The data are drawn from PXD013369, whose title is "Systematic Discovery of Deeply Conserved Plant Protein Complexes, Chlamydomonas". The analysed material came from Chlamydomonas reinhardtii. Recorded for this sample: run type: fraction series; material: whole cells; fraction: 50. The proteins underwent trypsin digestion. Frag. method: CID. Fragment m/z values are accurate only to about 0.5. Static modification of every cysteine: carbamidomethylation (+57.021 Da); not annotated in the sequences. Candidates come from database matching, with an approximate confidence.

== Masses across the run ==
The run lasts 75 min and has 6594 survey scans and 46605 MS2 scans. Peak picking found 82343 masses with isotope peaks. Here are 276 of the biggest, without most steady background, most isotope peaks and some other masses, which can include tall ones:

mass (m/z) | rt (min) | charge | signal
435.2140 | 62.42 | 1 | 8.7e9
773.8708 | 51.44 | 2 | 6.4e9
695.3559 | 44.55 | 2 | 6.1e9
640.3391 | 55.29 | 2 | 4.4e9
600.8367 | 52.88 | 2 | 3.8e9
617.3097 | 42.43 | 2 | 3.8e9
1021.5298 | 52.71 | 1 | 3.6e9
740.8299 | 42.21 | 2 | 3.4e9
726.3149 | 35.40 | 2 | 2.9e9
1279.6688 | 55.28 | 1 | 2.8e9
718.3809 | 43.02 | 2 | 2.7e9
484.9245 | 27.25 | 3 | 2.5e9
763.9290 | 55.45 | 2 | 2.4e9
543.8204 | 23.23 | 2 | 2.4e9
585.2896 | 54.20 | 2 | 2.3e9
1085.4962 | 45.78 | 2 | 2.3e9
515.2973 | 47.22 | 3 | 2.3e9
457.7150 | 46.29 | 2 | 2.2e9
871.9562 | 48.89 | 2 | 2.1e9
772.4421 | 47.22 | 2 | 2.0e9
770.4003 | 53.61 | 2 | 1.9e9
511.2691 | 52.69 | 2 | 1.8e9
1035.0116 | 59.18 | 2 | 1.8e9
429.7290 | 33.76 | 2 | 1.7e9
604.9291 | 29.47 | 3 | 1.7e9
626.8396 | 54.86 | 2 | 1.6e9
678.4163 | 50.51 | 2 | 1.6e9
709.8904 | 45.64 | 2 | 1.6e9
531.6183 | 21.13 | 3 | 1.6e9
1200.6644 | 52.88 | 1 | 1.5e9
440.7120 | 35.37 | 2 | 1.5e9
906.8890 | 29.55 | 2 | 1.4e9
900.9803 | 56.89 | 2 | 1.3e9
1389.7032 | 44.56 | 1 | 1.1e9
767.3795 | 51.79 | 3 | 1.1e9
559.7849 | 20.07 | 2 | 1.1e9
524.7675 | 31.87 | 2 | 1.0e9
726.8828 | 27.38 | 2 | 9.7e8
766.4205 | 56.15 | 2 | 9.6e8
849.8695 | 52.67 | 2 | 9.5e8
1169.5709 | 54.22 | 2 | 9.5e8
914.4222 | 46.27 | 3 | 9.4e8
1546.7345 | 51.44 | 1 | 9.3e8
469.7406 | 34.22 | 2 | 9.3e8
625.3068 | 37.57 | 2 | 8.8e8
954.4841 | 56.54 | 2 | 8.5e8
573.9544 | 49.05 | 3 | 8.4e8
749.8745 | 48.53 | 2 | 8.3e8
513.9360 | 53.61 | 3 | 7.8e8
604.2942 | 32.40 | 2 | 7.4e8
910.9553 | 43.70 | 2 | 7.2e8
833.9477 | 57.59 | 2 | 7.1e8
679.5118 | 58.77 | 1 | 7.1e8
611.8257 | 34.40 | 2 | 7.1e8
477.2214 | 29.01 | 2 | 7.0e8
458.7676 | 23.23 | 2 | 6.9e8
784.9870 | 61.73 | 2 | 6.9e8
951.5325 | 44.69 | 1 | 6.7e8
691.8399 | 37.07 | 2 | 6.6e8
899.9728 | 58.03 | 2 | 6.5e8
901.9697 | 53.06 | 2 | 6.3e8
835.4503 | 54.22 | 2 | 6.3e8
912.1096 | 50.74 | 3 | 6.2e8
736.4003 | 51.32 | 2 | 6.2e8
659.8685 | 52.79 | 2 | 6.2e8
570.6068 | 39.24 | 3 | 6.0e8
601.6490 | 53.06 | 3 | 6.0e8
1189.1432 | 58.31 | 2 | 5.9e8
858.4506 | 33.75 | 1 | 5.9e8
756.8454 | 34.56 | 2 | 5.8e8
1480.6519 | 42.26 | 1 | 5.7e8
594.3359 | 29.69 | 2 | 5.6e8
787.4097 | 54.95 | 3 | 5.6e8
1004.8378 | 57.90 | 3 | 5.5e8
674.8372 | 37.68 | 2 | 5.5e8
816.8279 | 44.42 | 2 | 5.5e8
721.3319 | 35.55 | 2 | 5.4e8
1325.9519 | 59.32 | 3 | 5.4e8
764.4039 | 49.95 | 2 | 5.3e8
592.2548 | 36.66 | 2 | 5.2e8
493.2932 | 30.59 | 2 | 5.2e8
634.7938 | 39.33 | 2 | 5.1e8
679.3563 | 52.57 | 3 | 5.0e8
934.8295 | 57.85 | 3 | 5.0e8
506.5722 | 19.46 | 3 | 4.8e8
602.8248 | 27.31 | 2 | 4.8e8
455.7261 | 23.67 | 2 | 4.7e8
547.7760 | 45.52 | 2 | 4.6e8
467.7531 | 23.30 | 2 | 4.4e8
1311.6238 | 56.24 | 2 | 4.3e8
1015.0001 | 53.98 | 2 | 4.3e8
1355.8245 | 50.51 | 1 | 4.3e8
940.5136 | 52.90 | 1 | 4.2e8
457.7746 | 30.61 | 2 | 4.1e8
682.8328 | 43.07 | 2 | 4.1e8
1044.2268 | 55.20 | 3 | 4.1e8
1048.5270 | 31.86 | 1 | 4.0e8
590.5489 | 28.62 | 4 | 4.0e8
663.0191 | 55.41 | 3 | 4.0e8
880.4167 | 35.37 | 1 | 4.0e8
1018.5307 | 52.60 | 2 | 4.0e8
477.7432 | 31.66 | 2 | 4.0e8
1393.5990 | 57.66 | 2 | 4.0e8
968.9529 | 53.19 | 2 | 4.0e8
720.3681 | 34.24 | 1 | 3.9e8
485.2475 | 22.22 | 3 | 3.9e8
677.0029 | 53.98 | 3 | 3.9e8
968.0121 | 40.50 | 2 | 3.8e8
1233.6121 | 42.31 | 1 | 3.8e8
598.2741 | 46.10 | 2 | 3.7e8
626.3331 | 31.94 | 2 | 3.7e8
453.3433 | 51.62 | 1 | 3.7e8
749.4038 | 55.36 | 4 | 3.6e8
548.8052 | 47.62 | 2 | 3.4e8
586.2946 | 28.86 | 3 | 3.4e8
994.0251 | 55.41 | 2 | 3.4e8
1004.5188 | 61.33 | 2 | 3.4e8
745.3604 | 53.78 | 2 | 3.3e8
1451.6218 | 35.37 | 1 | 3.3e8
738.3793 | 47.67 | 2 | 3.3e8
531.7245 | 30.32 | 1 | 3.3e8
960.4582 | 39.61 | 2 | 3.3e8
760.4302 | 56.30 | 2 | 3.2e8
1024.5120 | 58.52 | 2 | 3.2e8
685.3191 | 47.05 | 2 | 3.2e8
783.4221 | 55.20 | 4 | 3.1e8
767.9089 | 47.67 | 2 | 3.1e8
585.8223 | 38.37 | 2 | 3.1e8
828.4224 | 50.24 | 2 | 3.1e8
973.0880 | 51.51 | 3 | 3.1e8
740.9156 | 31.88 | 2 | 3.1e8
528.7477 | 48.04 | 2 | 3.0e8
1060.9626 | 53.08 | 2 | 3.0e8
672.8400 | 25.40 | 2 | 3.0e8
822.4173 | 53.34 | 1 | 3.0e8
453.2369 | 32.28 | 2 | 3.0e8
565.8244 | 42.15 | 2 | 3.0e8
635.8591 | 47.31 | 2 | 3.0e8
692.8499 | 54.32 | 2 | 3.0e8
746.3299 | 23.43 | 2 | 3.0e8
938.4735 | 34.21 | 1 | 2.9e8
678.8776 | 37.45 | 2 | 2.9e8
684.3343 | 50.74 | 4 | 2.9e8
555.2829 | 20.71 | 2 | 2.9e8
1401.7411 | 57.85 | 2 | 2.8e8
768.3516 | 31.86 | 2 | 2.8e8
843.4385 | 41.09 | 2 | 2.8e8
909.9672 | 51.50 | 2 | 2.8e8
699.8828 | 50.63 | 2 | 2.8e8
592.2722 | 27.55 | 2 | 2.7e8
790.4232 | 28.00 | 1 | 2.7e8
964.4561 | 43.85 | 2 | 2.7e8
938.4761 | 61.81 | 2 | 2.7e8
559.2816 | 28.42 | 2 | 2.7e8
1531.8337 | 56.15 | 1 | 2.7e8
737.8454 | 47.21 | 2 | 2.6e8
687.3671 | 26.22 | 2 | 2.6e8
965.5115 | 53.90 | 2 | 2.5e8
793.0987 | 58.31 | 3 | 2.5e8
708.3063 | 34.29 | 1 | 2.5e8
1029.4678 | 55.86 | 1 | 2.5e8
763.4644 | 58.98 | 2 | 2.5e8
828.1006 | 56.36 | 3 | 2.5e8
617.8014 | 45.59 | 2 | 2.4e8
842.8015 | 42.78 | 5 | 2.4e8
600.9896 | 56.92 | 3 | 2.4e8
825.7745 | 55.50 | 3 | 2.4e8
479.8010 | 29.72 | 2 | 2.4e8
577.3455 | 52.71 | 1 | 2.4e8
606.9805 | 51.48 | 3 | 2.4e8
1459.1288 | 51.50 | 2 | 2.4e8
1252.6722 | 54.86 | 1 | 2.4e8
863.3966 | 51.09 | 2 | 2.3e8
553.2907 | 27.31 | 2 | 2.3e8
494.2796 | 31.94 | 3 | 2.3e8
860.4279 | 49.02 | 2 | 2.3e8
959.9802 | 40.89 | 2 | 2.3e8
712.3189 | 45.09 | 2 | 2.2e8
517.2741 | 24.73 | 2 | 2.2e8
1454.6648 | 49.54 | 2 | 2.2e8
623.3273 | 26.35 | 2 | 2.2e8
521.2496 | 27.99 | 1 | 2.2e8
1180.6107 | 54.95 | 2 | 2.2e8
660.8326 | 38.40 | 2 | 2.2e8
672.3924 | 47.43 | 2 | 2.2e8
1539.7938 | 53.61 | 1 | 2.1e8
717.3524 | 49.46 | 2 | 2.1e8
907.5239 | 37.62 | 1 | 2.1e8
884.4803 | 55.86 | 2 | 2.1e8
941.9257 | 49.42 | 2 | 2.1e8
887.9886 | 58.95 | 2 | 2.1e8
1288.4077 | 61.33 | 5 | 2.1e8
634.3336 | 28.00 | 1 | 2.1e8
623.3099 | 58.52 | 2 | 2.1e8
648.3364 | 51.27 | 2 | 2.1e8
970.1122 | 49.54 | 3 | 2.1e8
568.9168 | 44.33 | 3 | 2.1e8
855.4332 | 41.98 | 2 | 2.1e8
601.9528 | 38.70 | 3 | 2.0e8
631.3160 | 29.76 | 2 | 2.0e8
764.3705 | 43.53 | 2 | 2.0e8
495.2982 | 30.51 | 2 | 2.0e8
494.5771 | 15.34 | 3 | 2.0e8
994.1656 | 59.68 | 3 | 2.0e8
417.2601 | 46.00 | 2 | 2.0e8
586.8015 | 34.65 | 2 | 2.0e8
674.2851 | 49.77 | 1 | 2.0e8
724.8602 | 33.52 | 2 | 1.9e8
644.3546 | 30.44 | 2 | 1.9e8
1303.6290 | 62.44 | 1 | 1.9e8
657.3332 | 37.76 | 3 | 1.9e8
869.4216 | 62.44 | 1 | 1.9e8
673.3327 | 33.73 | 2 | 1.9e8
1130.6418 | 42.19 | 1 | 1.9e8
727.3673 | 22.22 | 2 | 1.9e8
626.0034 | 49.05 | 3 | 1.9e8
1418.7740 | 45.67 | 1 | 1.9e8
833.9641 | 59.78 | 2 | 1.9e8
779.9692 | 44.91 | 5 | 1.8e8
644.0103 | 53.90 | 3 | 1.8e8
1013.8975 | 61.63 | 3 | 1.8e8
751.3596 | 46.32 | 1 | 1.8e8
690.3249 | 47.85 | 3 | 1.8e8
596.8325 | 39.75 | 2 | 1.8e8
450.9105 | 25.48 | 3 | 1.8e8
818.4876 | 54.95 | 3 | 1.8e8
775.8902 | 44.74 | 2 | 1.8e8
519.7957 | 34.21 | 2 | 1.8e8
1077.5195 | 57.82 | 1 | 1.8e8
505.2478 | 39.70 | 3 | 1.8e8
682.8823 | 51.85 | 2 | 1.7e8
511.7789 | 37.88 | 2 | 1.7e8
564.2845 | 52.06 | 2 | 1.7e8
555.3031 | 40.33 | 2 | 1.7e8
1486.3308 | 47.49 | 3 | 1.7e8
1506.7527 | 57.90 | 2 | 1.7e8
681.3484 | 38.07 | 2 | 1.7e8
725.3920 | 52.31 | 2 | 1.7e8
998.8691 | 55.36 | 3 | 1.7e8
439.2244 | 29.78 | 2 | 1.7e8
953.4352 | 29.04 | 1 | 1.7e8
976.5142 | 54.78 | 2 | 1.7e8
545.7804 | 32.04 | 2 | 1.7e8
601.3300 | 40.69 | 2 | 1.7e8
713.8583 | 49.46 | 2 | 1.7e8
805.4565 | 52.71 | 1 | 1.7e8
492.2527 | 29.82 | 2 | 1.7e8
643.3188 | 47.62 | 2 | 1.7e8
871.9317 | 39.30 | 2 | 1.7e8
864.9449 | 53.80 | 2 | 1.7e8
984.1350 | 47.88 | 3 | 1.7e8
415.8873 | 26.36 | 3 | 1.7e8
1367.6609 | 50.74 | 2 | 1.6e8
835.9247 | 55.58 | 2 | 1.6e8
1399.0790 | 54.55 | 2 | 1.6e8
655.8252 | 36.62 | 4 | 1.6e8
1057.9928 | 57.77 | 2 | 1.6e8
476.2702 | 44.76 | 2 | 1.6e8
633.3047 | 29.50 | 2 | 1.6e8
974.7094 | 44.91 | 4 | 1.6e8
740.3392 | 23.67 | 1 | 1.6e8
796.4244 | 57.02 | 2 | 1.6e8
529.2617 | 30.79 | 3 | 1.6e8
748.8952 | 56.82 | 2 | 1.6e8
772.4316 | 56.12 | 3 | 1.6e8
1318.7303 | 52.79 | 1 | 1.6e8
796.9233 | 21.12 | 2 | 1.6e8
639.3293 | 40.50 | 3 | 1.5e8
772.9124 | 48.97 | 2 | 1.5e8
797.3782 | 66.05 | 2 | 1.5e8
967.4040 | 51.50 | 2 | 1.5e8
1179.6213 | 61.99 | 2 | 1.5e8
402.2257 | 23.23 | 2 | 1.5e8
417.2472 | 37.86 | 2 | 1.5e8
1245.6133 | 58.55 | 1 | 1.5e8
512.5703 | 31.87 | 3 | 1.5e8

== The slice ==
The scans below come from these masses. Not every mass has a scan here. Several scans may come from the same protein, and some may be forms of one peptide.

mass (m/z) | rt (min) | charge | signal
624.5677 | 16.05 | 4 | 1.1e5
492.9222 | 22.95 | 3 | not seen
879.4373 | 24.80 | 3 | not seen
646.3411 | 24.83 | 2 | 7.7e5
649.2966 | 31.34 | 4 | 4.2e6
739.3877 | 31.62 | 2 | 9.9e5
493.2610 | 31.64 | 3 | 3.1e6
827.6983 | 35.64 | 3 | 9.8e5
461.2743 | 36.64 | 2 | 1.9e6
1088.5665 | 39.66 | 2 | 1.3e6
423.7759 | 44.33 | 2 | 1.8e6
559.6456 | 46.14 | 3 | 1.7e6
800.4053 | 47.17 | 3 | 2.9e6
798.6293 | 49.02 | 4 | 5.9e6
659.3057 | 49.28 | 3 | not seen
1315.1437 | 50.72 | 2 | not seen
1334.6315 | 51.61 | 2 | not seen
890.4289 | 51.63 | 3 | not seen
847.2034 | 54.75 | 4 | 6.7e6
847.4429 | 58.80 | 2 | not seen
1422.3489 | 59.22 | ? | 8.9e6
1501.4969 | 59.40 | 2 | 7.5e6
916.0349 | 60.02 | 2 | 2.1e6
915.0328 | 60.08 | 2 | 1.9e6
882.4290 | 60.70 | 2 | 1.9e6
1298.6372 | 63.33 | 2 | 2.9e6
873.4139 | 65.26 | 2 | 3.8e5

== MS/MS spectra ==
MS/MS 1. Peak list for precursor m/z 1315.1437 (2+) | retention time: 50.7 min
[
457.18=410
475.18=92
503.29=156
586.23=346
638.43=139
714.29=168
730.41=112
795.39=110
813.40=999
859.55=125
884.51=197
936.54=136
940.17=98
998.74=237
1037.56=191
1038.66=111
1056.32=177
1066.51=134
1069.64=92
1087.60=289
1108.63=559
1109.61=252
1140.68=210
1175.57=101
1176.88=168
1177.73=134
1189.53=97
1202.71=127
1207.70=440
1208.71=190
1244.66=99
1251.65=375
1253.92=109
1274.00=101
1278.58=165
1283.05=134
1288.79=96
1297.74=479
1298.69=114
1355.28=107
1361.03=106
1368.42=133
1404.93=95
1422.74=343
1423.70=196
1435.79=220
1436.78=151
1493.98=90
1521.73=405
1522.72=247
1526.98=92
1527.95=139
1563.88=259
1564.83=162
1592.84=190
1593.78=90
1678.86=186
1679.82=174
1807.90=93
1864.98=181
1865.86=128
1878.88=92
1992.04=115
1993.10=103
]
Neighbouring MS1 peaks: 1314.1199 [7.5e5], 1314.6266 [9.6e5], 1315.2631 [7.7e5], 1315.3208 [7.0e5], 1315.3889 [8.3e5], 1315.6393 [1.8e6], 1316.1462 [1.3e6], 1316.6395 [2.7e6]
Fragment matches:
m/z 1108.63: y11+
m/z 1207.70: y12+
m/z 1521.73: b13+
m/z 1422.74: b12+
m/z 1563.88: y15+
m/z 1109.61: y11+ 13C
m/z 1522.72: b13+ 13C
m/z 998.74: y19++
m/z 1435.79: y14+
m/z 1423.70: b12+ 13C
m/z 1037.56: y10+
m/z 1592.84: b14+
m/z 1208.71: y12+ 13C
m/z 1678.86: y16+
m/z 1864.98: y18+
m/z 1056.32: y20++
m/z 1679.82: y16+ 13C
m/z 1564.83: y15+ 13C
m/z 1436.78: y14+ 13C
m/z 638.43: y6+
m/z 936.54: y9+
m/z 1066.51: b9+
m/z 1865.86: y18+ 13C
m/z 1992.04: b18+
m/z 1038.66: y10+ 13C
m/z 1993.10: b18+ 13C
m/z 940.17: b17++
m/z 1807.90: b16+ or y17+
m/z 475.18: y5+
m/z 1878.88: b17+
m/z 1593.78: b14+ 13C
Putative peptide: LYLEDMGEDKEVVATNALYAEAGK
Probability correct: 99%
From: ubiquitinyl hydrolase 1 (CHLRE_07g336200v5, A0A2K3DKA3)

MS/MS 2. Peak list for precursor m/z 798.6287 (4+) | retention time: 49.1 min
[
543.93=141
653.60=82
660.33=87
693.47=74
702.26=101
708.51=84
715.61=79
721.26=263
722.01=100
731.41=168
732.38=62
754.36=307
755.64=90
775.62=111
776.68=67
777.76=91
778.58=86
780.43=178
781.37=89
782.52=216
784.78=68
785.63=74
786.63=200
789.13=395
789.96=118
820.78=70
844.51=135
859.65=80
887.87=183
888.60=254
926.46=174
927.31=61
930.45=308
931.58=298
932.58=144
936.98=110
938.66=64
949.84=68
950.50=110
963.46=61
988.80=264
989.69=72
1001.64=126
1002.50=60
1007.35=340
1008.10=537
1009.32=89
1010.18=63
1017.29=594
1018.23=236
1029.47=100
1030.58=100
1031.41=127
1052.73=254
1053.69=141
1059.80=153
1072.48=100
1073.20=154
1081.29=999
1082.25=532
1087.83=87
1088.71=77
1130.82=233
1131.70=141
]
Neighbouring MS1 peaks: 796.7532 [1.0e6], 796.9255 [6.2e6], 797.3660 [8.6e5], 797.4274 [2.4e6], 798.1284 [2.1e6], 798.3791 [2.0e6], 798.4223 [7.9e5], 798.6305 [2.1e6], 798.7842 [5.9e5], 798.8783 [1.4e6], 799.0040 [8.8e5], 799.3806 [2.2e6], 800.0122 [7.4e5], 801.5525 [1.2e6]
Fragment matches:
m/z 1081.29: y20++
m/z 1017.29: y18++
m/z 1007.35: y29+++
m/z 930.45: b10+
m/z 754.36: y21+++
m/z 988.80: y17++
m/z 1052.73: y19++
m/z 1130.82: y21++
m/z 887.87: y15++ or y25+++
m/z 731.41: b8+
m/z 1029.47: b11+
m/z 660.33: b7+
m/z 708.51: b16++
m/z 859.65: y14++
m/z 732.38: b8+ 13C
Putative peptide: VAGDADMAAQVGAGNSGYFDLVDHDKLPAER picked at isotope +2
Probability correct: 85%
Close rivals: VAGDADMAAQVGAGN[Deamidated]SGYFDLVDHDKLPAER picked at isotope +1, 10%
The extra dalton could be deamidation or an isotope peak.
From: ubiquitinyl hydrolase 1 (CHLRE_07g336200v5, A0A2K3DKA3)

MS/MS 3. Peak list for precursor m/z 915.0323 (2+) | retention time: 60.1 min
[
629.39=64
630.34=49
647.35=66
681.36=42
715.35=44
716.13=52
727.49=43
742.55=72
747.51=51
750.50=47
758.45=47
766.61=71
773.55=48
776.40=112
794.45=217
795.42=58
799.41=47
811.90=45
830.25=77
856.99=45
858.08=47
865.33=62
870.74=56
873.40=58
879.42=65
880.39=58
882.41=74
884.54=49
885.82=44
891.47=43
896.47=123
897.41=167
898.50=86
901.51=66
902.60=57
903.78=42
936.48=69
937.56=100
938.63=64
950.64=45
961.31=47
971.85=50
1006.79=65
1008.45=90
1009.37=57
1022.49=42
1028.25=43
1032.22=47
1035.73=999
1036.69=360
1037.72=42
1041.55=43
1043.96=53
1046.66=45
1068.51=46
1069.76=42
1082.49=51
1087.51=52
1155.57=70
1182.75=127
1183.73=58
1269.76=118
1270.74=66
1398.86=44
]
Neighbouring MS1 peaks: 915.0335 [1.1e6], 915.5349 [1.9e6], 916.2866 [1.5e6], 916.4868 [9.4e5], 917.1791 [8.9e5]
Fragment matches:
m/z 1035.73: y9+
m/z 1036.69: y9+ 13C
m/z 794.45: b7+
m/z 1182.75: y10+
m/z 1269.76: y11+
m/z 776.40: b7-H2O+
m/z 742.55: y6+
m/z 1270.74: y11+ 13C
m/z 647.35: b6+
m/z 1183.73: y10+ 13C
m/z 873.40: b8-H2O+
m/z 795.42: b7+ 13C
m/z 1087.51: b10+
m/z 1398.86: y12+
m/z 891.47: b8+
Putative peptide: GILFESFPPVLQLQLK
Probability correct: 99%
From: ubiquitinyl hydrolase 1 (CHLRE_07g336200v5, A0A2K3DKA3)

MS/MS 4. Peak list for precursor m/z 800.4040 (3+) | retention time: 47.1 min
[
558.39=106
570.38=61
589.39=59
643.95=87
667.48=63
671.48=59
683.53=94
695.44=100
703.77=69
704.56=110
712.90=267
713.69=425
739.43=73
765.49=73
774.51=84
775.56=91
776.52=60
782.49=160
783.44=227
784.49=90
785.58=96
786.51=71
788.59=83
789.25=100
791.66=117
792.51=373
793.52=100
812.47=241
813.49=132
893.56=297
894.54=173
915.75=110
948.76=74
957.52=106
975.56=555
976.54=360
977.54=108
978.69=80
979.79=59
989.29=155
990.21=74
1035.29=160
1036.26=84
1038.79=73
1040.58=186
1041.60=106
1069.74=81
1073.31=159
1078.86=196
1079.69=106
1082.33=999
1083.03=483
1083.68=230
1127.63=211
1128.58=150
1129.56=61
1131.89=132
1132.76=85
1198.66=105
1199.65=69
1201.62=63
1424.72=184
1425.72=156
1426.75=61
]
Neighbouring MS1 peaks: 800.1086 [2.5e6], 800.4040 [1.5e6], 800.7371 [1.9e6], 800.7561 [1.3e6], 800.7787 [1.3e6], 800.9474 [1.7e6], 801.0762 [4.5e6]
Fragment matches:
m/z 1082.33: y19++
m/z 975.56: b8+
m/z 792.51: y7+
m/z 976.54: b8+ 13C
m/z 893.56: y8+
m/z 712.90: y13++
m/z 812.47: b7+
m/z 1127.63: y10+
m/z 1078.86: b19++
m/z 1040.58: y9+
m/z 1424.72: y13+
m/z 894.54: y8+ 13C
m/z 1035.29: b18++
m/z 1425.72: y13+ 13C
m/z 989.29: y17++
m/z 1128.58: y10+ 13C
m/z 813.49: b7+ 13C
m/z 1131.89: y20++
m/z 915.75: y16++
m/z 1041.60: y9+ 13C
m/z 957.52: b8-H2O+
m/z 1198.66: y11+
m/z 793.52: y7+ 13C
m/z 695.44: y6+
m/z 785.58: y14-H2O++
m/z 683.53: b6+
m/z 774.51: y7-H2O+
m/z 1069.74: b19-H2O++
m/z 1038.79: y18++
m/z 1199.65: y11+ 13C
m/z 1201.62: b10+
m/z 570.38: b5+
m/z 671.48: b12-H2O++
Putative peptide: HVSVFLEYPEASFTPNHLSPK
Probability correct: 99%
From: ubiquitinyl hydrolase 1 (CHLRE_07g336200v5, A0A2K3DKA3)

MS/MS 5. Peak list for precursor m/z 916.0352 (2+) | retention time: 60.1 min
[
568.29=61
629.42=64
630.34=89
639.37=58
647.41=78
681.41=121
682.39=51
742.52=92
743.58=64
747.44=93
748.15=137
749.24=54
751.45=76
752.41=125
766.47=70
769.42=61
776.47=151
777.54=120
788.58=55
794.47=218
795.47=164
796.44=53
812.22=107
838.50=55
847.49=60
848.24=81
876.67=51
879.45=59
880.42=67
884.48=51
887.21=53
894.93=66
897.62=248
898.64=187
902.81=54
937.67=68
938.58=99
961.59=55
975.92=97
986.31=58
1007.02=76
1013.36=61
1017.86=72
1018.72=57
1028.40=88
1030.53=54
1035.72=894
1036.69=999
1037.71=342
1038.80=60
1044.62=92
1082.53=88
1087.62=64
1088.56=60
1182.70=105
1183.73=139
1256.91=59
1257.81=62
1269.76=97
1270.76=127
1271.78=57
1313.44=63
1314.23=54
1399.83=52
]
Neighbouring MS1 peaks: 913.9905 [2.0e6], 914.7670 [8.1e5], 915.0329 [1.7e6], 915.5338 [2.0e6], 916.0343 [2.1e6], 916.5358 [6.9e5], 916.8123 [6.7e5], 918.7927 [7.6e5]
Fragment matches:
m/z 1035.72: y9+
m/z 794.47: b7+
m/z 776.47: b7-H2O+
m/z 1182.70: y10+ or b11-H2O+
m/z 938.58: y8+
m/z 1269.76: y11+
m/z 742.52: y6+
m/z 630.34: b6-NH3+
m/z 647.41: b6+
m/z 766.47: a7+
m/z 1087.62: b10+
Putative peptide: GILFESFPPVLQLQLK picked at isotope +2
Probability correct: 90%
From: ubiquitinyl hydrolase 1 (CHLRE_07g336200v5, A0A2K3DKA3)

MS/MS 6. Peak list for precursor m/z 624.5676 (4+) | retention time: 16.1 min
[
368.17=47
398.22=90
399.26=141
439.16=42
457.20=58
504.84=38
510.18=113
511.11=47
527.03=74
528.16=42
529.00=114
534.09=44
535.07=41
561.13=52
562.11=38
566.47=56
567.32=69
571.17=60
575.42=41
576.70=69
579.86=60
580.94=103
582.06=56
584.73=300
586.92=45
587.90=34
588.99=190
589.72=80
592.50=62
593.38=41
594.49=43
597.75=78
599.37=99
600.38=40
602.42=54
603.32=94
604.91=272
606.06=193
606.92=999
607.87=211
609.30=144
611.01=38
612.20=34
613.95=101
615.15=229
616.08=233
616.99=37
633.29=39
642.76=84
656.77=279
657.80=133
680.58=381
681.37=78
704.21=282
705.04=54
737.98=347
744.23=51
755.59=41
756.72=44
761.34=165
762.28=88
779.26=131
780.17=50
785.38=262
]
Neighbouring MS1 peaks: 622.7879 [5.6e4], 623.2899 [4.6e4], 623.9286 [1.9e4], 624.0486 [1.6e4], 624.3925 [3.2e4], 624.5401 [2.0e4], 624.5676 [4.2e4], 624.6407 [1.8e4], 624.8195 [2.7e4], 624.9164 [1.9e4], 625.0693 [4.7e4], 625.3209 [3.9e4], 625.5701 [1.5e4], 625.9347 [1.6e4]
Fragment matches:
m/z 680.58: y20+++
m/z 737.98: y22+++ or b18-H2O++
m/z 785.38: y24+++
m/z 609.30: y5+
m/z 599.37: b8+
m/z 457.20: b6+
m/z 600.38: b8+ 13C
Putative peptide: AAAATAAAGGATVSRPPAEHQPHEAR
Probability correct: 85%
From: J domain-containing protein (CHLRE_02g118450v5, A0A2K3E3H0)

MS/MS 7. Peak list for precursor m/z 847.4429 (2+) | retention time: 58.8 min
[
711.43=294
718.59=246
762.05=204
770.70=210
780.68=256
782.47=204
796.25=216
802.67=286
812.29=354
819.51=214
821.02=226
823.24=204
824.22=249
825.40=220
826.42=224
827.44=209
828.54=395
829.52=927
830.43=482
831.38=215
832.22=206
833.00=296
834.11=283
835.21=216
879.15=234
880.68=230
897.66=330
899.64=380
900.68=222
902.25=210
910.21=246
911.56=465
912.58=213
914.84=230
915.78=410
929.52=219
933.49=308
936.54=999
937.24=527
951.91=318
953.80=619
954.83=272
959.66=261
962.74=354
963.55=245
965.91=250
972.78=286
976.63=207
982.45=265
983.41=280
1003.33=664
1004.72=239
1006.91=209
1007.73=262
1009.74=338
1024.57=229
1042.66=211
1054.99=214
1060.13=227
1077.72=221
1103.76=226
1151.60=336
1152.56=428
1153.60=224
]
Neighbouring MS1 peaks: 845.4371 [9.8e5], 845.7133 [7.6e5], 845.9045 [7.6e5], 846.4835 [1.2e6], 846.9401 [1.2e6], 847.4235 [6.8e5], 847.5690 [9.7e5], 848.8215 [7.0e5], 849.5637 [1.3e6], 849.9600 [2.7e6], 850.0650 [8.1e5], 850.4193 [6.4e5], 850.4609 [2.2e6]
Fragment matches: no assignments
Putative peptide: none found

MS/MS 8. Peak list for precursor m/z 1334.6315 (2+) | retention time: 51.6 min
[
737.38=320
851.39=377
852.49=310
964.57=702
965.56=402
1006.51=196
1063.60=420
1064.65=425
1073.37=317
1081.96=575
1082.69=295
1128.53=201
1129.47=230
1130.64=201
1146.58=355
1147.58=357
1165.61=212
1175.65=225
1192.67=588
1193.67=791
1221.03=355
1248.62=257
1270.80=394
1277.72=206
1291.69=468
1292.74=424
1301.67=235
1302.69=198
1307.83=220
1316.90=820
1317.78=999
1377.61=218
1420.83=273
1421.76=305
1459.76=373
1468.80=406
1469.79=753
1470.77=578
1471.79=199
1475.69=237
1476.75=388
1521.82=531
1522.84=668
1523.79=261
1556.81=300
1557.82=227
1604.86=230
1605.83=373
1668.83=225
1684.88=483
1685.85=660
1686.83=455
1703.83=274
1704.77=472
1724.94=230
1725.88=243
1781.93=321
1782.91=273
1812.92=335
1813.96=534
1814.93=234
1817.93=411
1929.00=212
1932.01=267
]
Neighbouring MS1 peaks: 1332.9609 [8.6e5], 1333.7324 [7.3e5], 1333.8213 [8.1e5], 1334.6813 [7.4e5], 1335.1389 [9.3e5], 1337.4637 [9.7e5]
Fragment matches:
m/z 1193.67: y10+
m/z 1522.84: y13+
m/z 1685.85: y14+
m/z 1813.96: y15+
m/z 1686.83: y14+ 13C
m/z 1064.65: y9+
m/z 1292.74: y11+
m/z 1146.58: b9+
m/z 737.38: y6+
m/z 1421.76: y12+
m/z 1703.83: b14+
m/z 1932.01: b16+
m/z 1523.79: y13+ 13C
m/z 1475.69: b12+
m/z 1814.93: y15+ 13C
m/z 1129.47: b9-NH3+
m/z 1604.86: b13+
m/z 1668.83: y14-NH3+
m/z 1175.65: y10-H2O+
m/z 1929.00: y16+
m/z 1277.72: y21++
m/z 1128.53: b9-H2O+
m/z 1130.64: b9-NH3+ 13C
Putative peptide: NIYDSFDKYTEVEVLN[Deamidated]GQNQYK
Probability correct: 50%
Close rivals: N[Deamidated]IYDSFDKYTEVEVLNGQNQYK, 35%
From: ubiquitinyl hydrolase 1 (CHLRE_07g336200v5, A0A2K3DKA3)

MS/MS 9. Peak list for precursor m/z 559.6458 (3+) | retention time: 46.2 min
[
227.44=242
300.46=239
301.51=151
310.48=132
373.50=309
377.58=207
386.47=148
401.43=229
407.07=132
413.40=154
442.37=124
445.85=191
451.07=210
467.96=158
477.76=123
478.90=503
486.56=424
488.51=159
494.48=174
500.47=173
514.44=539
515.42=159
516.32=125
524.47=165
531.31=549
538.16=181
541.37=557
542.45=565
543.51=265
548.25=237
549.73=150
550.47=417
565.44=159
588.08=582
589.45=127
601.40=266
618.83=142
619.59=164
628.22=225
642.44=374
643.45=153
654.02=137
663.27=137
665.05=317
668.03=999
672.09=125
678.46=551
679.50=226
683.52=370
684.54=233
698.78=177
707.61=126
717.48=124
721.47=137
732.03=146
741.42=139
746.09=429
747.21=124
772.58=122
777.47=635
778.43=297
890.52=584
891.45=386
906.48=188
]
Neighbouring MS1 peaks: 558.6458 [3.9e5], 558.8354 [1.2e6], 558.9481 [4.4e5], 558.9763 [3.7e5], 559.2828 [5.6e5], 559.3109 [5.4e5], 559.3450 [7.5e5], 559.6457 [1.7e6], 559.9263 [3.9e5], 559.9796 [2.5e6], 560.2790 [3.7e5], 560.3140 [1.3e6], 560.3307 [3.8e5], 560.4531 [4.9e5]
Fragment matches:
m/z 777.47: y7+
m/z 678.46: y6+
m/z 514.44: b4+
m/z 642.44: b5+
m/z 778.43: y7+ 13C
m/z 679.50: y6+ 13C
m/z 628.22: b11++
m/z 451.07: b7++
m/z 906.48: y8+
m/z 494.48: y4+
m/z 500.47: b8++
m/z 515.42: b4+ 13C
m/z 565.44: y5+
m/z 643.45: b5+ 13C
m/z 386.47: b6++
Putative peptide: RDELKEEVLAAIYK
Probability correct: 99%
From: 26S proteasome regulatory subunit RPN7 (CHLRE_13g581450v5, A0A2K3D0E5)

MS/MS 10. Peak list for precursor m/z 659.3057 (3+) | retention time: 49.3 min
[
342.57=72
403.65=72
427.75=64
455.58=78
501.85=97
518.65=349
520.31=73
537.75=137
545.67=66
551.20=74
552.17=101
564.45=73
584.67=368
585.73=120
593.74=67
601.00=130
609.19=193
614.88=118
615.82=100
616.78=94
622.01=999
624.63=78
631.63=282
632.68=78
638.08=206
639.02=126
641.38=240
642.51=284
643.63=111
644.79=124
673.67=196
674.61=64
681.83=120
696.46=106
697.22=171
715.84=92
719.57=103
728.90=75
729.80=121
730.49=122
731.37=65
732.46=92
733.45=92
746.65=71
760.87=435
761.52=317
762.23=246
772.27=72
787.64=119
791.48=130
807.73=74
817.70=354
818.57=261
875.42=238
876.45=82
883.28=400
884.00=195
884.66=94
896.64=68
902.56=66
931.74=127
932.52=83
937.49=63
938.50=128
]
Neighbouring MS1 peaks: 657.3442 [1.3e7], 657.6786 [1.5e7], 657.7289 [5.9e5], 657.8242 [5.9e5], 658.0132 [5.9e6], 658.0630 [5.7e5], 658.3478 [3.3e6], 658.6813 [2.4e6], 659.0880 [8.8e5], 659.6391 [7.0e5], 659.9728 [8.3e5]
Fragment matches:
m/z 622.01: y14+++
m/z 760.87: y6+
m/z 584.67: y9-H2O++
m/z 817.70: y12++
m/z 518.65: y4+
m/z 631.63: y5+
m/z 673.67: b10++
m/z 609.19: b9++
m/z 791.48: b6+
m/z 938.50: b7+
m/z 787.64: b12++
m/z 632.68: y5+ 13C
m/z 593.74: y9++
Putative peptide: INDRYEFYDELDLDR
Probability correct: 99%
From: ubiquitinyl hydrolase 1 (CHLRE_07g336200v5, A0A2K3DKA3)

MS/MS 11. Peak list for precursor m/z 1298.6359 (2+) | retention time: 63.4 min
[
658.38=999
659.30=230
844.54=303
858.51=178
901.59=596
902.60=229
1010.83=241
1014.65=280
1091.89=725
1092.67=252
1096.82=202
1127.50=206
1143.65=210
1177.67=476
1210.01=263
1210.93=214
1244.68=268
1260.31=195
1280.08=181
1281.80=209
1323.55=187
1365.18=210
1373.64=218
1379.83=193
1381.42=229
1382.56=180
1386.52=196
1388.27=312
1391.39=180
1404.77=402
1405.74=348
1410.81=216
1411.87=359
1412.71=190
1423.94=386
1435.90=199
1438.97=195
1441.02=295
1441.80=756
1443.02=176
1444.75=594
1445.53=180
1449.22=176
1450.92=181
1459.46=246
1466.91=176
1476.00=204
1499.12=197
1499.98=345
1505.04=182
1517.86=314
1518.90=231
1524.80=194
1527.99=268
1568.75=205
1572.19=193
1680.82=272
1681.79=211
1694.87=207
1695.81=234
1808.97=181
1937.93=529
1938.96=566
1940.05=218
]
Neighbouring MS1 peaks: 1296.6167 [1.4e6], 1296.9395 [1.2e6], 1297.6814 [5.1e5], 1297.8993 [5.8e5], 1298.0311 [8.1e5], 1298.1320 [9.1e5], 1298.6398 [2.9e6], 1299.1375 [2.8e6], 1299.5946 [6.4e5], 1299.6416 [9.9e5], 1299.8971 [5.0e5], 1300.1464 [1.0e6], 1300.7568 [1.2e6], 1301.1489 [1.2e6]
Fragment matches:
m/z 658.38: y6+
m/z 1091.89: y18++
m/z 901.59: y8+
m/z 1938.96: b16+ 13C
m/z 1937.93: b16+
m/z 1404.77: y12+
m/z 1405.74: y12+ 13C
m/z 1517.86: y13+
m/z 844.54: y7+
m/z 1014.65: y9+
m/z 1680.82: y14+
m/z 1244.68: y11+
m/z 1695.81: b14+ 13C
m/z 1518.90: y13+ 13C
m/z 659.30: y6+ 13C
m/z 902.60: y8+ 13C
m/z 1681.79: y14+ 13C
m/z 1143.65: y10+
m/z 1694.87: b14+
m/z 1808.97: y15+
Putative peptide: DNLAPLYQYLCTELGWPLDSAR picked at isotope +1
Probability correct: 98%
From: 26S proteasome regulatory subunit RPN7 (CHLRE_13g581450v5, A0A2K3D0E5)

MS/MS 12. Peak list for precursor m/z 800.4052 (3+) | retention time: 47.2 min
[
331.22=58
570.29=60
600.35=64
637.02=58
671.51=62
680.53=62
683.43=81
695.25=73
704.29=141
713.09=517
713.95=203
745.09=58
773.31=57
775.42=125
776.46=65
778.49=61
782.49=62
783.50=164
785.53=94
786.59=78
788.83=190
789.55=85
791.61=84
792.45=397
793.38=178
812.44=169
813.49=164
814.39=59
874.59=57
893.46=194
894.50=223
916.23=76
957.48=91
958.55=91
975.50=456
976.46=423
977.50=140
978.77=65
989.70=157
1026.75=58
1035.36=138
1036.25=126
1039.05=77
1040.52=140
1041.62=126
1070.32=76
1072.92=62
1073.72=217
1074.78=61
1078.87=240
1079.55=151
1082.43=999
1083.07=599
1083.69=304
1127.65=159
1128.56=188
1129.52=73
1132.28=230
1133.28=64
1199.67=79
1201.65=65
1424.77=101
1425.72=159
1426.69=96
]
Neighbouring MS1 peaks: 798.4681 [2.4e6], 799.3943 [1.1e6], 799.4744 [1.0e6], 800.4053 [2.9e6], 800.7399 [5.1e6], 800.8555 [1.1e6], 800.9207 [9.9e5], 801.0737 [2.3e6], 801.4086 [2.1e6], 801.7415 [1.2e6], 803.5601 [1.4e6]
The same precursor as scan 4 and at about the same time. Shared peaks include that scan's y6+, y7+, y8+, y9+, y10+, y13+, y13++ and y19++.
Fragment matches:
m/z 1082.43: y19++
m/z 713.09: y13++
m/z 975.50: b8+
m/z 792.45: y7+
m/z 1078.87: b19++
m/z 893.46: y8+
m/z 793.38: y7+ 13C
m/z 812.44: b7+
m/z 1127.65: y10+
m/z 1040.52: y9+
m/z 1035.36: b18++
m/z 775.42: y7-NH3+
m/z 1424.77: y13+
m/z 785.53: y14-H2O++
m/z 957.48: b8-H2O+
m/z 683.43: b6+
m/z 695.25: y6+
m/z 1201.65: b10+
m/z 776.46: y7-NH3+ 13C
m/z 671.51: b12-H2O++
m/z 680.53: b12++
m/z 570.29: b5+
m/z 637.02: b11++
m/z 331.22: y3+
Putative peptide: HVSVFLEYPEASFTPNHLSPK
Probability correct: 99%
From: ubiquitinyl hydrolase 1 (CHLRE_07g336200v5, A0A2K3DKA3)

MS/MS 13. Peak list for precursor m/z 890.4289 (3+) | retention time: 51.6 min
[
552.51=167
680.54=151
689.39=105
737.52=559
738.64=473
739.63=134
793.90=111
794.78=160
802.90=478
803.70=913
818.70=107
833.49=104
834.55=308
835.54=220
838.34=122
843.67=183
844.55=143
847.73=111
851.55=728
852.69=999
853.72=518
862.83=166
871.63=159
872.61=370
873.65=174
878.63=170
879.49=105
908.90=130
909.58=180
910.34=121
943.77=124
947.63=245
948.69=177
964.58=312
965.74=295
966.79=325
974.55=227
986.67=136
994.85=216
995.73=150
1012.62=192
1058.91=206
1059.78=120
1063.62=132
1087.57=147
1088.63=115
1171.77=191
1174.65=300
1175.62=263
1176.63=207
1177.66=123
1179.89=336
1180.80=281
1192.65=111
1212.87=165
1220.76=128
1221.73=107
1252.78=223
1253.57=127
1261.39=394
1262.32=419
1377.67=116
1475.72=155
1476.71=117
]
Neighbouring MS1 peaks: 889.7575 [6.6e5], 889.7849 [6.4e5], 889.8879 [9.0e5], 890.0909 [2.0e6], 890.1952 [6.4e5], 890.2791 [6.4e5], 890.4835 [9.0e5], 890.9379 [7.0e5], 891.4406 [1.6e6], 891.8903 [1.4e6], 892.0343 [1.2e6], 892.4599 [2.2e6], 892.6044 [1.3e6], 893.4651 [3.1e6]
Fragment matches:
m/z 852.69: b14++
m/z 851.55: y7+
m/z 737.52: y6+
m/z 802.90: b13++
m/z 1261.39: b21++
m/z 1179.89: b20++
m/z 964.58: y8+
m/z 1174.65: y10-H2O+
m/z 1175.62: y10-H2O+ 13C
m/z 947.63: y8-NH3+
m/z 994.85: b17++
m/z 1058.91: b18++
m/z 948.69: y8-NH3+ 13C
m/z 552.51: y4+
m/z 1475.72: b12+
m/z 680.54: y5+
m/z 1063.62: y9+
m/z 1220.76: y20++
m/z 1476.71: b12+ 13C
m/z 1192.65: y10+
m/z 833.49: y7-H2O+
Putative peptide: NIYDSFDKYTEVEVLNGQNQYK picked at isotope +2
Probability correct: 80%
Close rivals: N[Deamidated]IYDSFDKYTEVEVLNGQNQYK picked at isotope +1, 10%
The extra dalton could be deamidation or an isotope peak.
From: ubiquitinyl hydrolase 1 (CHLRE_07g336200v5, A0A2K3DKA3)

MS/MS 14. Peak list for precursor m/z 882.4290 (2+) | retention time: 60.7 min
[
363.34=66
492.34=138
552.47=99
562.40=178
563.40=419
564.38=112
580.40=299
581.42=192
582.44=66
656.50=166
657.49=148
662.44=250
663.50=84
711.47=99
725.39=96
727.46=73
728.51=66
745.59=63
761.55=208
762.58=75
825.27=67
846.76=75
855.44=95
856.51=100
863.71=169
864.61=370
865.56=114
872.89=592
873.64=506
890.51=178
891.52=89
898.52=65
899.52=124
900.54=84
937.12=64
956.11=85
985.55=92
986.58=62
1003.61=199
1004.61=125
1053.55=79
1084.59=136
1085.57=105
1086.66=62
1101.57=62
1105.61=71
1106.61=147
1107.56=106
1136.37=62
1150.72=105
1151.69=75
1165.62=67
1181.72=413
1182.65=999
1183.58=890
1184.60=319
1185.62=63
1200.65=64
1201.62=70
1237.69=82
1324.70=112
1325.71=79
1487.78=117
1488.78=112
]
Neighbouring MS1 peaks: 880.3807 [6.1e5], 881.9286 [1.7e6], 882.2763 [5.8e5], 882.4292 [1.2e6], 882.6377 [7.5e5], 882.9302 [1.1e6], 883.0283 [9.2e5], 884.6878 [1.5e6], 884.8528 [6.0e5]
Fragment matches:
m/z 1182.65: b10-H2O+
m/z 1183.58: b10-H2O+ 13C
m/z 872.89: precursor-H2O++
m/z 563.40: y5+
m/z 662.44: y6+
m/z 761.55: y7+
m/z 1003.61: y9+
m/z 890.51: y8+
m/z 492.34: y4+
m/z 1084.59: b9-NH3+
m/z 1004.61: y9+ 13C
m/z 1487.78: y13+
m/z 1324.70: y12+
m/z 564.38: y5+ 13C
m/z 1488.78: y13+ 13C
m/z 1085.57: b9-NH3+ 13C
m/z 1150.72: y10+
m/z 856.51: b7-NH3+
m/z 855.44: b7-H2O+
m/z 985.55: b8-NH3+
m/z 891.52: y8+ 13C
m/z 663.50: y6+ 13C
m/z 1237.69: y11+
m/z 1325.71: y12+ 13C
m/z 762.58: y7+ 13C
m/z 1151.69: y10+ 13C
m/z 363.34: y3+
m/z 1200.65: b10+
m/z 1101.57: b9+
Putative peptide: QFYSSFLEVVAEMGR picked at isotope +1
Probability correct: 99%
From: 26S proteasome regulatory subunit RPN7 (CHLRE_13g581450v5, A0A2K3D0E5)

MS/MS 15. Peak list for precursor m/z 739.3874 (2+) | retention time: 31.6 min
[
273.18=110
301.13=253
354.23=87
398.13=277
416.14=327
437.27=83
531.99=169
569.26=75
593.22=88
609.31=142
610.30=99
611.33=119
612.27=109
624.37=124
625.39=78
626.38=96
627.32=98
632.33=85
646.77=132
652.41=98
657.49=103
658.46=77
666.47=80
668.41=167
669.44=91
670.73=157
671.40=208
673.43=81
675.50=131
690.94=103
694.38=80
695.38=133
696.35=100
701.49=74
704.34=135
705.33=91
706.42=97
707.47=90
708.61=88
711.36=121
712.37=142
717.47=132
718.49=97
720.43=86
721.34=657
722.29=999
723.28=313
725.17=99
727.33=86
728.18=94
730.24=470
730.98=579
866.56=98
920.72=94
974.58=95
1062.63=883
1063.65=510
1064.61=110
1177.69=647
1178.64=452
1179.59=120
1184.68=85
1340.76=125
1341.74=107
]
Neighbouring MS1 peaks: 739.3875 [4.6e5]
Fragment matches:
m/z 722.29: b6-H2O+
m/z 1062.63: y9+
m/z 721.34: y6-NH3+
m/z 1177.69: y10+
m/z 1063.65: y9+ 13C
m/z 730.24: precursor-H2O++
m/z 1178.64: y10+ 13C
m/z 416.14: b3+
m/z 723.28: b6-H2O+ 13C
m/z 398.13: b3-H2O+
m/z 301.13: b2+
m/z 531.99: y9++
m/z 609.31: y5+
m/z 712.37: a6+
m/z 1340.76: y11+
m/z 273.18: a2+
m/z 612.27: b5+
m/z 1341.74: y11+ 13C
m/z 866.56: y7+
m/z 720.43: y6-H2O+
m/z 1184.68: b10+
m/z 666.47: b11++
Putative peptide: HYDPVKETLTFK
Probability correct: 99%
From: ubiquitinyl hydrolase 1 (CHLRE_07g336200v5, A0A2K3DKA3)

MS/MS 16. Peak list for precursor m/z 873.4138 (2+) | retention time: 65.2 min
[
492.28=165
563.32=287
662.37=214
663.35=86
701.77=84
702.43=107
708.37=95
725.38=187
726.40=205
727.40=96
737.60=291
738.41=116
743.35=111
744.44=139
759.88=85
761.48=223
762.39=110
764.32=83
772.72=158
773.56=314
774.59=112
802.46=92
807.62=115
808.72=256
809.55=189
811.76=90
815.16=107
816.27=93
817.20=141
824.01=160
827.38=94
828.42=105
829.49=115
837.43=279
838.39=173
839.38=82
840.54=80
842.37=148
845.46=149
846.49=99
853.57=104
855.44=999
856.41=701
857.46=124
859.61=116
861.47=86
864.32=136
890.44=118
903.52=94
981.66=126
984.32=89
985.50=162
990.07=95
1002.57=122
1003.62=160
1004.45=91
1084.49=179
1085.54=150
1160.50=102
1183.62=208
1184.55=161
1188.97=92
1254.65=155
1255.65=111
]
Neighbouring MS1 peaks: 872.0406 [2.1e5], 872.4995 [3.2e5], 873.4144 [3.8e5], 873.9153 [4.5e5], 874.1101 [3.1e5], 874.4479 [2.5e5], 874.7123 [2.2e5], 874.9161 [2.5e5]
Fragment matches:
m/z 563.32: y5+
m/z 761.48: y7+
m/z 662.37: y6+
m/z 1183.62: b10+
m/z 726.40: b6-NH3+
m/z 725.38: b6-H2O+
m/z 1084.49: b9+
m/z 492.28: y4+
m/z 985.50: b8+
m/z 1184.55: b10+ 13C
m/z 1003.62: y9+
m/z 1254.65: b11+
m/z 1085.54: b9+ 13C
m/z 744.44: y7-NH3+ or y13++
m/z 890.44: y8+
m/z 743.35: b6+
m/z 1255.65: b11+ 13C
m/z 762.39: y7+ 13C
m/z 727.40: b6-NH3+ 13C
m/z 1004.45: y9+ 13C
m/z 663.35: y6+ 13C
Putative peptide: [Gln->pyro-Glu]-QFYSSFLEVVAEMGR
Probability correct: 99%
From: 26S proteasome regulatory subunit RPN7 (CHLRE_13g581450v5, A0A2K3D0E5)

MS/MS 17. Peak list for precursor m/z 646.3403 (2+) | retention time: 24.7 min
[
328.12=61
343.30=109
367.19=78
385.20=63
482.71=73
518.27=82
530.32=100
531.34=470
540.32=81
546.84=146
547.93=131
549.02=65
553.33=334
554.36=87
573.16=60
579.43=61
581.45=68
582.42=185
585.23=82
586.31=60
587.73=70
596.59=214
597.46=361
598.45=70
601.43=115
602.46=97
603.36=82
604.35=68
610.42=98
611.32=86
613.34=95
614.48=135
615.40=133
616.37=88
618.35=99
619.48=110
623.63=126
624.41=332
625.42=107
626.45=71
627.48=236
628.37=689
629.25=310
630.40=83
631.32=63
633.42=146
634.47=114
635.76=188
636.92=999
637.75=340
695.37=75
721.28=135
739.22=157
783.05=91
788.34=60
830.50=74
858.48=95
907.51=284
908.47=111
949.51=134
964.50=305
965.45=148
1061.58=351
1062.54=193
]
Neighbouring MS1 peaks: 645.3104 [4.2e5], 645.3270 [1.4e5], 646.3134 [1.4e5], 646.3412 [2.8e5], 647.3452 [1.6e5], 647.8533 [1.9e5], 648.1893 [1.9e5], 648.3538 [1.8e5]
Fragment matches:
m/z 636.92: precursor-H2O++
m/z 553.33: y5+
m/z 624.41: y6+
m/z 964.50: y10+
m/z 907.51: y9+
m/z 582.42: y13++
m/z 739.22: b10+
m/z 965.45: y10+ 13C
m/z 546.84: y12++
m/z 721.28: b10-H2O+
m/z 949.51: b12+
m/z 908.47: y9+ 13C
m/z 343.30: y3+
m/z 625.42: y6+ 13C
m/z 554.36: y5+ 13C
m/z 518.27: y11++
m/z 367.19: b6-H2O+
m/z 695.37: y7+
m/z 482.71: y10++
m/z 385.20: b6+
m/z 328.12: b5+
Putative peptide: GAAGAGPDAAPLPAR
Probability correct: 99%
From: Uncharacterized protein (CHLRE_09g395769v5, A0A2K3DEL0)

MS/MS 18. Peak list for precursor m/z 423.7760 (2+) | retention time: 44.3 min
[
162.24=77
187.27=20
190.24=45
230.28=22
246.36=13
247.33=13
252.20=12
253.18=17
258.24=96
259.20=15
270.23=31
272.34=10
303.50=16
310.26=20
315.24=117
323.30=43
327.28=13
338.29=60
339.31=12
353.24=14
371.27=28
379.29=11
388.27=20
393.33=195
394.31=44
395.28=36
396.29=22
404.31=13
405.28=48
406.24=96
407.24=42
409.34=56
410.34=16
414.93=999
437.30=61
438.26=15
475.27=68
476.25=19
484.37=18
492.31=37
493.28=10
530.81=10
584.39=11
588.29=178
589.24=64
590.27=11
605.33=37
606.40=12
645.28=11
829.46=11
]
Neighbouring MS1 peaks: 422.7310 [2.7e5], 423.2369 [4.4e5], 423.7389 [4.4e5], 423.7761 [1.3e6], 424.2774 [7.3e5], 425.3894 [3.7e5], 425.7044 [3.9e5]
Fragment matches:
m/z 414.93: precursor-H2O++
m/z 393.33: y3+
m/z 588.29: y5-NH3+
m/z 475.27: y4-NH3+
m/z 589.24: y5-NH3+ 13C
m/z 437.30: b4-NH3+
m/z 338.29: b3-NH3+
m/z 394.31: y3+ 13C
m/z 605.33: y5+
m/z 492.31: y4+
m/z 476.25: y4-NH3+ 13C
m/z 438.26: b4-NH3+ 13C
m/z 606.40: y5+ 13C
m/z 493.28: y4+ 13C
Putative peptide: QLLVFVK
Probability correct: 95%
From: ubiquitinyl hydrolase 1 (CHLRE_07g336200v5, A0A2K3DKA3)

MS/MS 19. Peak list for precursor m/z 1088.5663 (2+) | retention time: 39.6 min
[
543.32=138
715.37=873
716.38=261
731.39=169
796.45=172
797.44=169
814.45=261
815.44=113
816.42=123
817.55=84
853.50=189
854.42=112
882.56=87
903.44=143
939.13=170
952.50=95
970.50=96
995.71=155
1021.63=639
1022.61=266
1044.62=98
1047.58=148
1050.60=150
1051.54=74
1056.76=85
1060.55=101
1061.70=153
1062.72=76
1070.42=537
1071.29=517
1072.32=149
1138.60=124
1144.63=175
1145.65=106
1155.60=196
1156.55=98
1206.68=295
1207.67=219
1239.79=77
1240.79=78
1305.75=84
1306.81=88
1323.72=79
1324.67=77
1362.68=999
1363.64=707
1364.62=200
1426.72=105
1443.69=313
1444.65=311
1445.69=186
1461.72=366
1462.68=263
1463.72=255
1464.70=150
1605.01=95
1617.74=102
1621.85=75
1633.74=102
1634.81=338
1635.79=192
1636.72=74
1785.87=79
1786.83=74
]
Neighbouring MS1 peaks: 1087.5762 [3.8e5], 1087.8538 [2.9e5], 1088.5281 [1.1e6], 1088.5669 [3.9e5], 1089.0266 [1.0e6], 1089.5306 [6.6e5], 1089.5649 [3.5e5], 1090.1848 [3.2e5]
Fragment matches:
m/z 1021.63: y11+
m/z 1206.68: y13+
m/z 1022.61: y11+ 13C
m/z 1207.67: y13+ 13C
m/z 1155.60: b11+
m/z 853.50: y9+ or b8-H2O+
m/z 939.13: y19++
m/z 543.32: y5+
m/z 1138.60: b11-NH3+
m/z 1633.74: b17+
m/z 1156.55: b11+ 13C
m/z 970.50: b9+
m/z 952.50: b9-H2O+
m/z 1305.75: y14+
m/z 1323.72: b13+
m/z 1324.67: b13+ 13C
Putative peptide: AVEDLQNTVGQPAPAAAPEVAK
Probability correct: 90%
From: Uncharacterized protein (CHLRE_09g395769v5, A0A2K3DEL0)

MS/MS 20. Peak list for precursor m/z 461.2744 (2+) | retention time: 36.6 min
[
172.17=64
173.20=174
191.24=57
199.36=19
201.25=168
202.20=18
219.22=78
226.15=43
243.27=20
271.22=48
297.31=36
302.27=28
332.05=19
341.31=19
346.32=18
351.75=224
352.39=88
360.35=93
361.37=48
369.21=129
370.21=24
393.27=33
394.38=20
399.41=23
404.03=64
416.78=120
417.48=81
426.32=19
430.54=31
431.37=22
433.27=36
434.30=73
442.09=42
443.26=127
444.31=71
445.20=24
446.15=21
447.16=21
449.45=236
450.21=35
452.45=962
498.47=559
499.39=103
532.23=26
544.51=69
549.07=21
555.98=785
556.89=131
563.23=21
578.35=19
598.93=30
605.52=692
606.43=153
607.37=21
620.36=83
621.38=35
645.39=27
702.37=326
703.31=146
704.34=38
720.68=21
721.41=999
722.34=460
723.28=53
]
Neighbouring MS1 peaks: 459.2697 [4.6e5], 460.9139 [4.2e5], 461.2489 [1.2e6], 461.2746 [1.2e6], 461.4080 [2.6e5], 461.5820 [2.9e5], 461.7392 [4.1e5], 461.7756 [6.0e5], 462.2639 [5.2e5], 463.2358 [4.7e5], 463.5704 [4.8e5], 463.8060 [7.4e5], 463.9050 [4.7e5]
Fragment matches:
m/z 721.41: y7+
m/z 452.45: precursor-H2O++
m/z 605.52: b6+
m/z 722.34: y7+ 13C
m/z 173.20: a2+
m/z 201.25: b2+
m/z 606.43: b6+ 13C
m/z 352.39: y7-H2O++
m/z 620.36: y6+
m/z 621.38: y6+ 13C
m/z 302.27: b3+
m/z 399.41: y4-NH3+
m/z 243.27: y2-NH3+
m/z 341.31: b4-H2O+
Putative peptide: TVTGFVGLK
Probability correct: 98%
From: ubiquitinyl hydrolase 1 (CHLRE_07g336200v5, A0A2K3DKA3)

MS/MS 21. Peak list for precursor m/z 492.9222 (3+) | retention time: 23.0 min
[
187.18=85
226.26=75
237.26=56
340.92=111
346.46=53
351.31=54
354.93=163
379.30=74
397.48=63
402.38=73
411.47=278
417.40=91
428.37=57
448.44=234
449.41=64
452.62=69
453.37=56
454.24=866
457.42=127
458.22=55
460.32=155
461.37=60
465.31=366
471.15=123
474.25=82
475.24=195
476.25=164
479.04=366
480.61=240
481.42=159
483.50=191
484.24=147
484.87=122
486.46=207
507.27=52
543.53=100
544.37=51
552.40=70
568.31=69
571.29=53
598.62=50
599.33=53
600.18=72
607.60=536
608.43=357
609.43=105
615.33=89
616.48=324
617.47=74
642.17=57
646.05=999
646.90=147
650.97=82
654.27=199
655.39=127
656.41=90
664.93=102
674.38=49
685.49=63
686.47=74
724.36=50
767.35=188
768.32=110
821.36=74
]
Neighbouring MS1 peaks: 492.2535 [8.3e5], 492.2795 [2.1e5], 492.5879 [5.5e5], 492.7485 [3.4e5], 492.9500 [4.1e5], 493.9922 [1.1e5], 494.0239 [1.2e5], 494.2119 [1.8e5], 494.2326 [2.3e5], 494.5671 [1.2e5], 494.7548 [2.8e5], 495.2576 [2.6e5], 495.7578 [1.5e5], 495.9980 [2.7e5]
Fragment matches:
m/z 454.24: y11+++
m/z 616.48: y10++
m/z 411.47: b7++ or y10+++
m/z 486.46: precursor-H2O+++
m/z 654.27: y5+
m/z 767.35: y6+
m/z 354.93: b6++
m/z 484.87: b8++
m/z 768.32: y6+ 13C
m/z 664.93: b11++
m/z 821.36: b7+
m/z 552.40: y9++
m/z 571.29: b5+
m/z 507.27: y4+
Putative peptide: DKQQAHLFCSLK picked at isotope +2
Probability correct: 99%
From: ubiquitinyl hydrolase 1 (CHLRE_07g336200v5, A0A2K3DKA3)

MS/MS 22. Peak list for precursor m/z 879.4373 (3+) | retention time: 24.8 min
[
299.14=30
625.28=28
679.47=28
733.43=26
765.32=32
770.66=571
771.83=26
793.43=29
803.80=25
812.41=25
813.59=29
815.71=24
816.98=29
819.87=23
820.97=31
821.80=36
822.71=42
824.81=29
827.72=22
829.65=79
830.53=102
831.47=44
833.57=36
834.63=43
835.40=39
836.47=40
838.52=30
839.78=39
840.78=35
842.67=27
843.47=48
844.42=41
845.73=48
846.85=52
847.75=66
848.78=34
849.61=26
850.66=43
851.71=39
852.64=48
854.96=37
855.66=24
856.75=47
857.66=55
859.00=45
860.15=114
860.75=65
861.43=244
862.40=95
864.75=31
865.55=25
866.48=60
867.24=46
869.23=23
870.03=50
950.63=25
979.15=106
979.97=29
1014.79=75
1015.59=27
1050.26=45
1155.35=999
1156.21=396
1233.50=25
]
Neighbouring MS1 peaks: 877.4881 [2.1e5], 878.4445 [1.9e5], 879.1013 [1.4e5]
Fragment matches:
m/z 1155.35: y30++
m/z 770.66: y30+++
m/z 861.43: b23++
m/z 979.15: y26++
m/z 843.47: y10+
m/z 793.43: b10+
m/z 679.47: b8+
Putative peptide: VAGVPLAAGGQGGAGGAGGDGSGAGGGGAGSKPR picked at isotope +1
Probability correct: 90%
From: Uncharacterized protein (CHLRE_09g395769v5, A0A2K3DEL0)

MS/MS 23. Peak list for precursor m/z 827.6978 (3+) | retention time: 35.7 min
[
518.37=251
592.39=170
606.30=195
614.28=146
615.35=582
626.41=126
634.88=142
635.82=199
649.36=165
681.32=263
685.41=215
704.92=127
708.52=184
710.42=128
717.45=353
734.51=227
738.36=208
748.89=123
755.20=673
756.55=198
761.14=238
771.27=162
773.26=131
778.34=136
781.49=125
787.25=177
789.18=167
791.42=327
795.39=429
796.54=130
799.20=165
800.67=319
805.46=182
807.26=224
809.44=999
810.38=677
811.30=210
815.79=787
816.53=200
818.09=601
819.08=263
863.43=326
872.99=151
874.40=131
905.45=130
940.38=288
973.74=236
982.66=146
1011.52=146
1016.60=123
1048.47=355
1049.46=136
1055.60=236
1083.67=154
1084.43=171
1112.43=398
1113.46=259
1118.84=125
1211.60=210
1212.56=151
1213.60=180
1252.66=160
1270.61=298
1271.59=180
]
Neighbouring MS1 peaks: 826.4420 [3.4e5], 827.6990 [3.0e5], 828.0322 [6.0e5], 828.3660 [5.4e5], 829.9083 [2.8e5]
Fragment matches:
m/z 1112.43: y11+
m/z 1048.47: b10+
m/z 717.45: y14++
m/z 863.43: b8+
m/z 1270.61: y13+
m/z 940.38: y9+
m/z 681.32: y6+
m/z 1113.46: y11+ 13C
m/z 518.37: y5+
m/z 1055.60: y10+
m/z 734.51: b7+
m/z 685.41: b13++
m/z 1211.60: b11+
m/z 738.36: y7+
m/z 635.82: y13++
m/z 606.30: b11++
m/z 1213.60: y12+
m/z 1271.59: y13+ 13C
m/z 771.27: b15++
m/z 1212.56: b11+ 13C
m/z 982.66: b19++
m/z 634.88: b12++
m/z 1049.46: b10+ 13C
m/z 874.40: y17++
m/z 781.49: y15++
Putative peptide: AEPHDALEGQYGTGDDSGYGSNLK
Probability correct: 99%
From: ubiquitinyl hydrolase 1 (CHLRE_07g336200v5, A0A2K3DKA3)

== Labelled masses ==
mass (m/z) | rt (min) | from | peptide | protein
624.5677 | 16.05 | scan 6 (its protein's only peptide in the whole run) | AAAATAAAGGATVSRPPAEHQPHEAR | J domain-containing protein (A0A2K3E3H0) (rests on one peptide)
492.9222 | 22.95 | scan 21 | DKQQAHLFCSLK picked at isotope +2 | ubiquitinyl hydrolase 1 (A0A2K3DKA3)
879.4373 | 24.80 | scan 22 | VAGVPLAAGGQGGAGGAGGDGSGAGGGGAGSKPR picked at isotope +1 | Uncharacterized protein (A0A2K3DEL0)
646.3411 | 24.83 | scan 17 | GAAGAGPDAAPLPAR | Uncharacterized protein (A0A2K3DEL0)
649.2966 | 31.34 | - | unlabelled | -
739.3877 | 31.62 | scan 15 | HYDPVKETLTFK | ubiquitinyl hydrolase 1 (A0A2K3DKA3)
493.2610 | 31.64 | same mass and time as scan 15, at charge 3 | HYDPVKETLTFK | ubiquitinyl hydrolase 1 (A0A2K3DKA3)
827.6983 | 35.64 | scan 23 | AEPHDALEGQYGTGDDSGYGSNLK | ubiquitinyl hydrolase 1 (A0A2K3DKA3)
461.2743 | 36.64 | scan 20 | TVTGFVGLK | ubiquitinyl hydrolase 1 (A0A2K3DKA3)
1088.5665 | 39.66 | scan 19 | AVEDLQNTVGQPAPAAAPEVAK | Uncharacterized protein (A0A2K3DEL0)
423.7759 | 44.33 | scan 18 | QLLVFVK | ubiquitinyl hydrolase 1 (A0A2K3DKA3)
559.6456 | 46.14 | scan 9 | RDELKEEVLAAIYK | 26S proteasome regulatory subunit RPN7 (A0A2K3D0E5)
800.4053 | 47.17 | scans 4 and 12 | HVSVFLEYPEASFTPNHLSPK | ubiquitinyl hydrolase 1 (A0A2K3DKA3)
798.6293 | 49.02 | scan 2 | VAGDADMAAQVGAGNSGYFDLVDHDKLPAER picked at isotope +2 | ubiquitinyl hydrolase 1 (A0A2K3DKA3)
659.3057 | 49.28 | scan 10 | INDRYEFYDELDLDR | ubiquitinyl hydrolase 1 (A0A2K3DKA3)
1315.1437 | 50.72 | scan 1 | LYLEDMGEDKEVVATNALYAEAGK | ubiquitinyl hydrolase 1 (A0A2K3DKA3)
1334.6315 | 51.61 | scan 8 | NIYDSFDKYTEVEVLN[Deamidated]GQNQYK (uncertain) | ubiquitinyl hydrolase 1 (A0A2K3DKA3)
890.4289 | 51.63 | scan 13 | NIYDSFDKYTEVEVLNGQNQYK picked at isotope +2 (uncertain) | ubiquitinyl hydrolase 1 (A0A2K3DKA3)
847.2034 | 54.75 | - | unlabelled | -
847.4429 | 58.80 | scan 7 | unlabelled | -
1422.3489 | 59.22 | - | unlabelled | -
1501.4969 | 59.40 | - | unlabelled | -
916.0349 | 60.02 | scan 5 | GILFESFPPVLQLQLK picked at isotope +2 | ubiquitinyl hydrolase 1 (A0A2K3DKA3)
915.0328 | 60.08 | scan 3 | GILFESFPPVLQLQLK | ubiquitinyl hydrolase 1 (A0A2K3DKA3)
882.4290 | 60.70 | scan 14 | QFYSSFLEVVAEMGR picked at isotope +1 | 26S proteasome regulatory subunit RPN7 (A0A2K3D0E5)
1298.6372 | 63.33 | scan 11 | DNLAPLYQYLCTELGWPLDSAR picked at isotope +1 | 26S proteasome regulatory subunit RPN7 (A0A2K3D0E5)
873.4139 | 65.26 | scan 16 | [Gln->pyro-Glu]-QFYSSFLEVVAEMGR | 26S proteasome regulatory subunit RPN7 (A0A2K3D0E5)

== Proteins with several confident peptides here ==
- Scans 1, 2, 3, 4, 5, 8, 10, 12, 13, 15, 18, 20, 21 and 23: 11 peptides of ubiquitinyl hydrolase 1 (CHLRE_07g336200v5, A0A2K3DKA3). These scans cover residues 89-109, 183-191, 334-355, 367-382, 396-410, 475-498, 549-591, 684-707 and 710-728 of its 1335 residues.
- Scans 9, 11, 14 and 16: 3 peptides of 26S proteasome regulatory subunit RPN7 (CHLRE_13g581450v5, A0A2K3D0E5). These scans cover residues 29-64 and 265-279 of its 385 residues.
- Scans 17, 19 and 22: 3 peptides of Uncharacterized protein (CHLRE_09g395769v5, A0A2K3DEL0). These scans cover residues 1428-1461, 2759-2773 and 3086-3107 of its 3304 residues.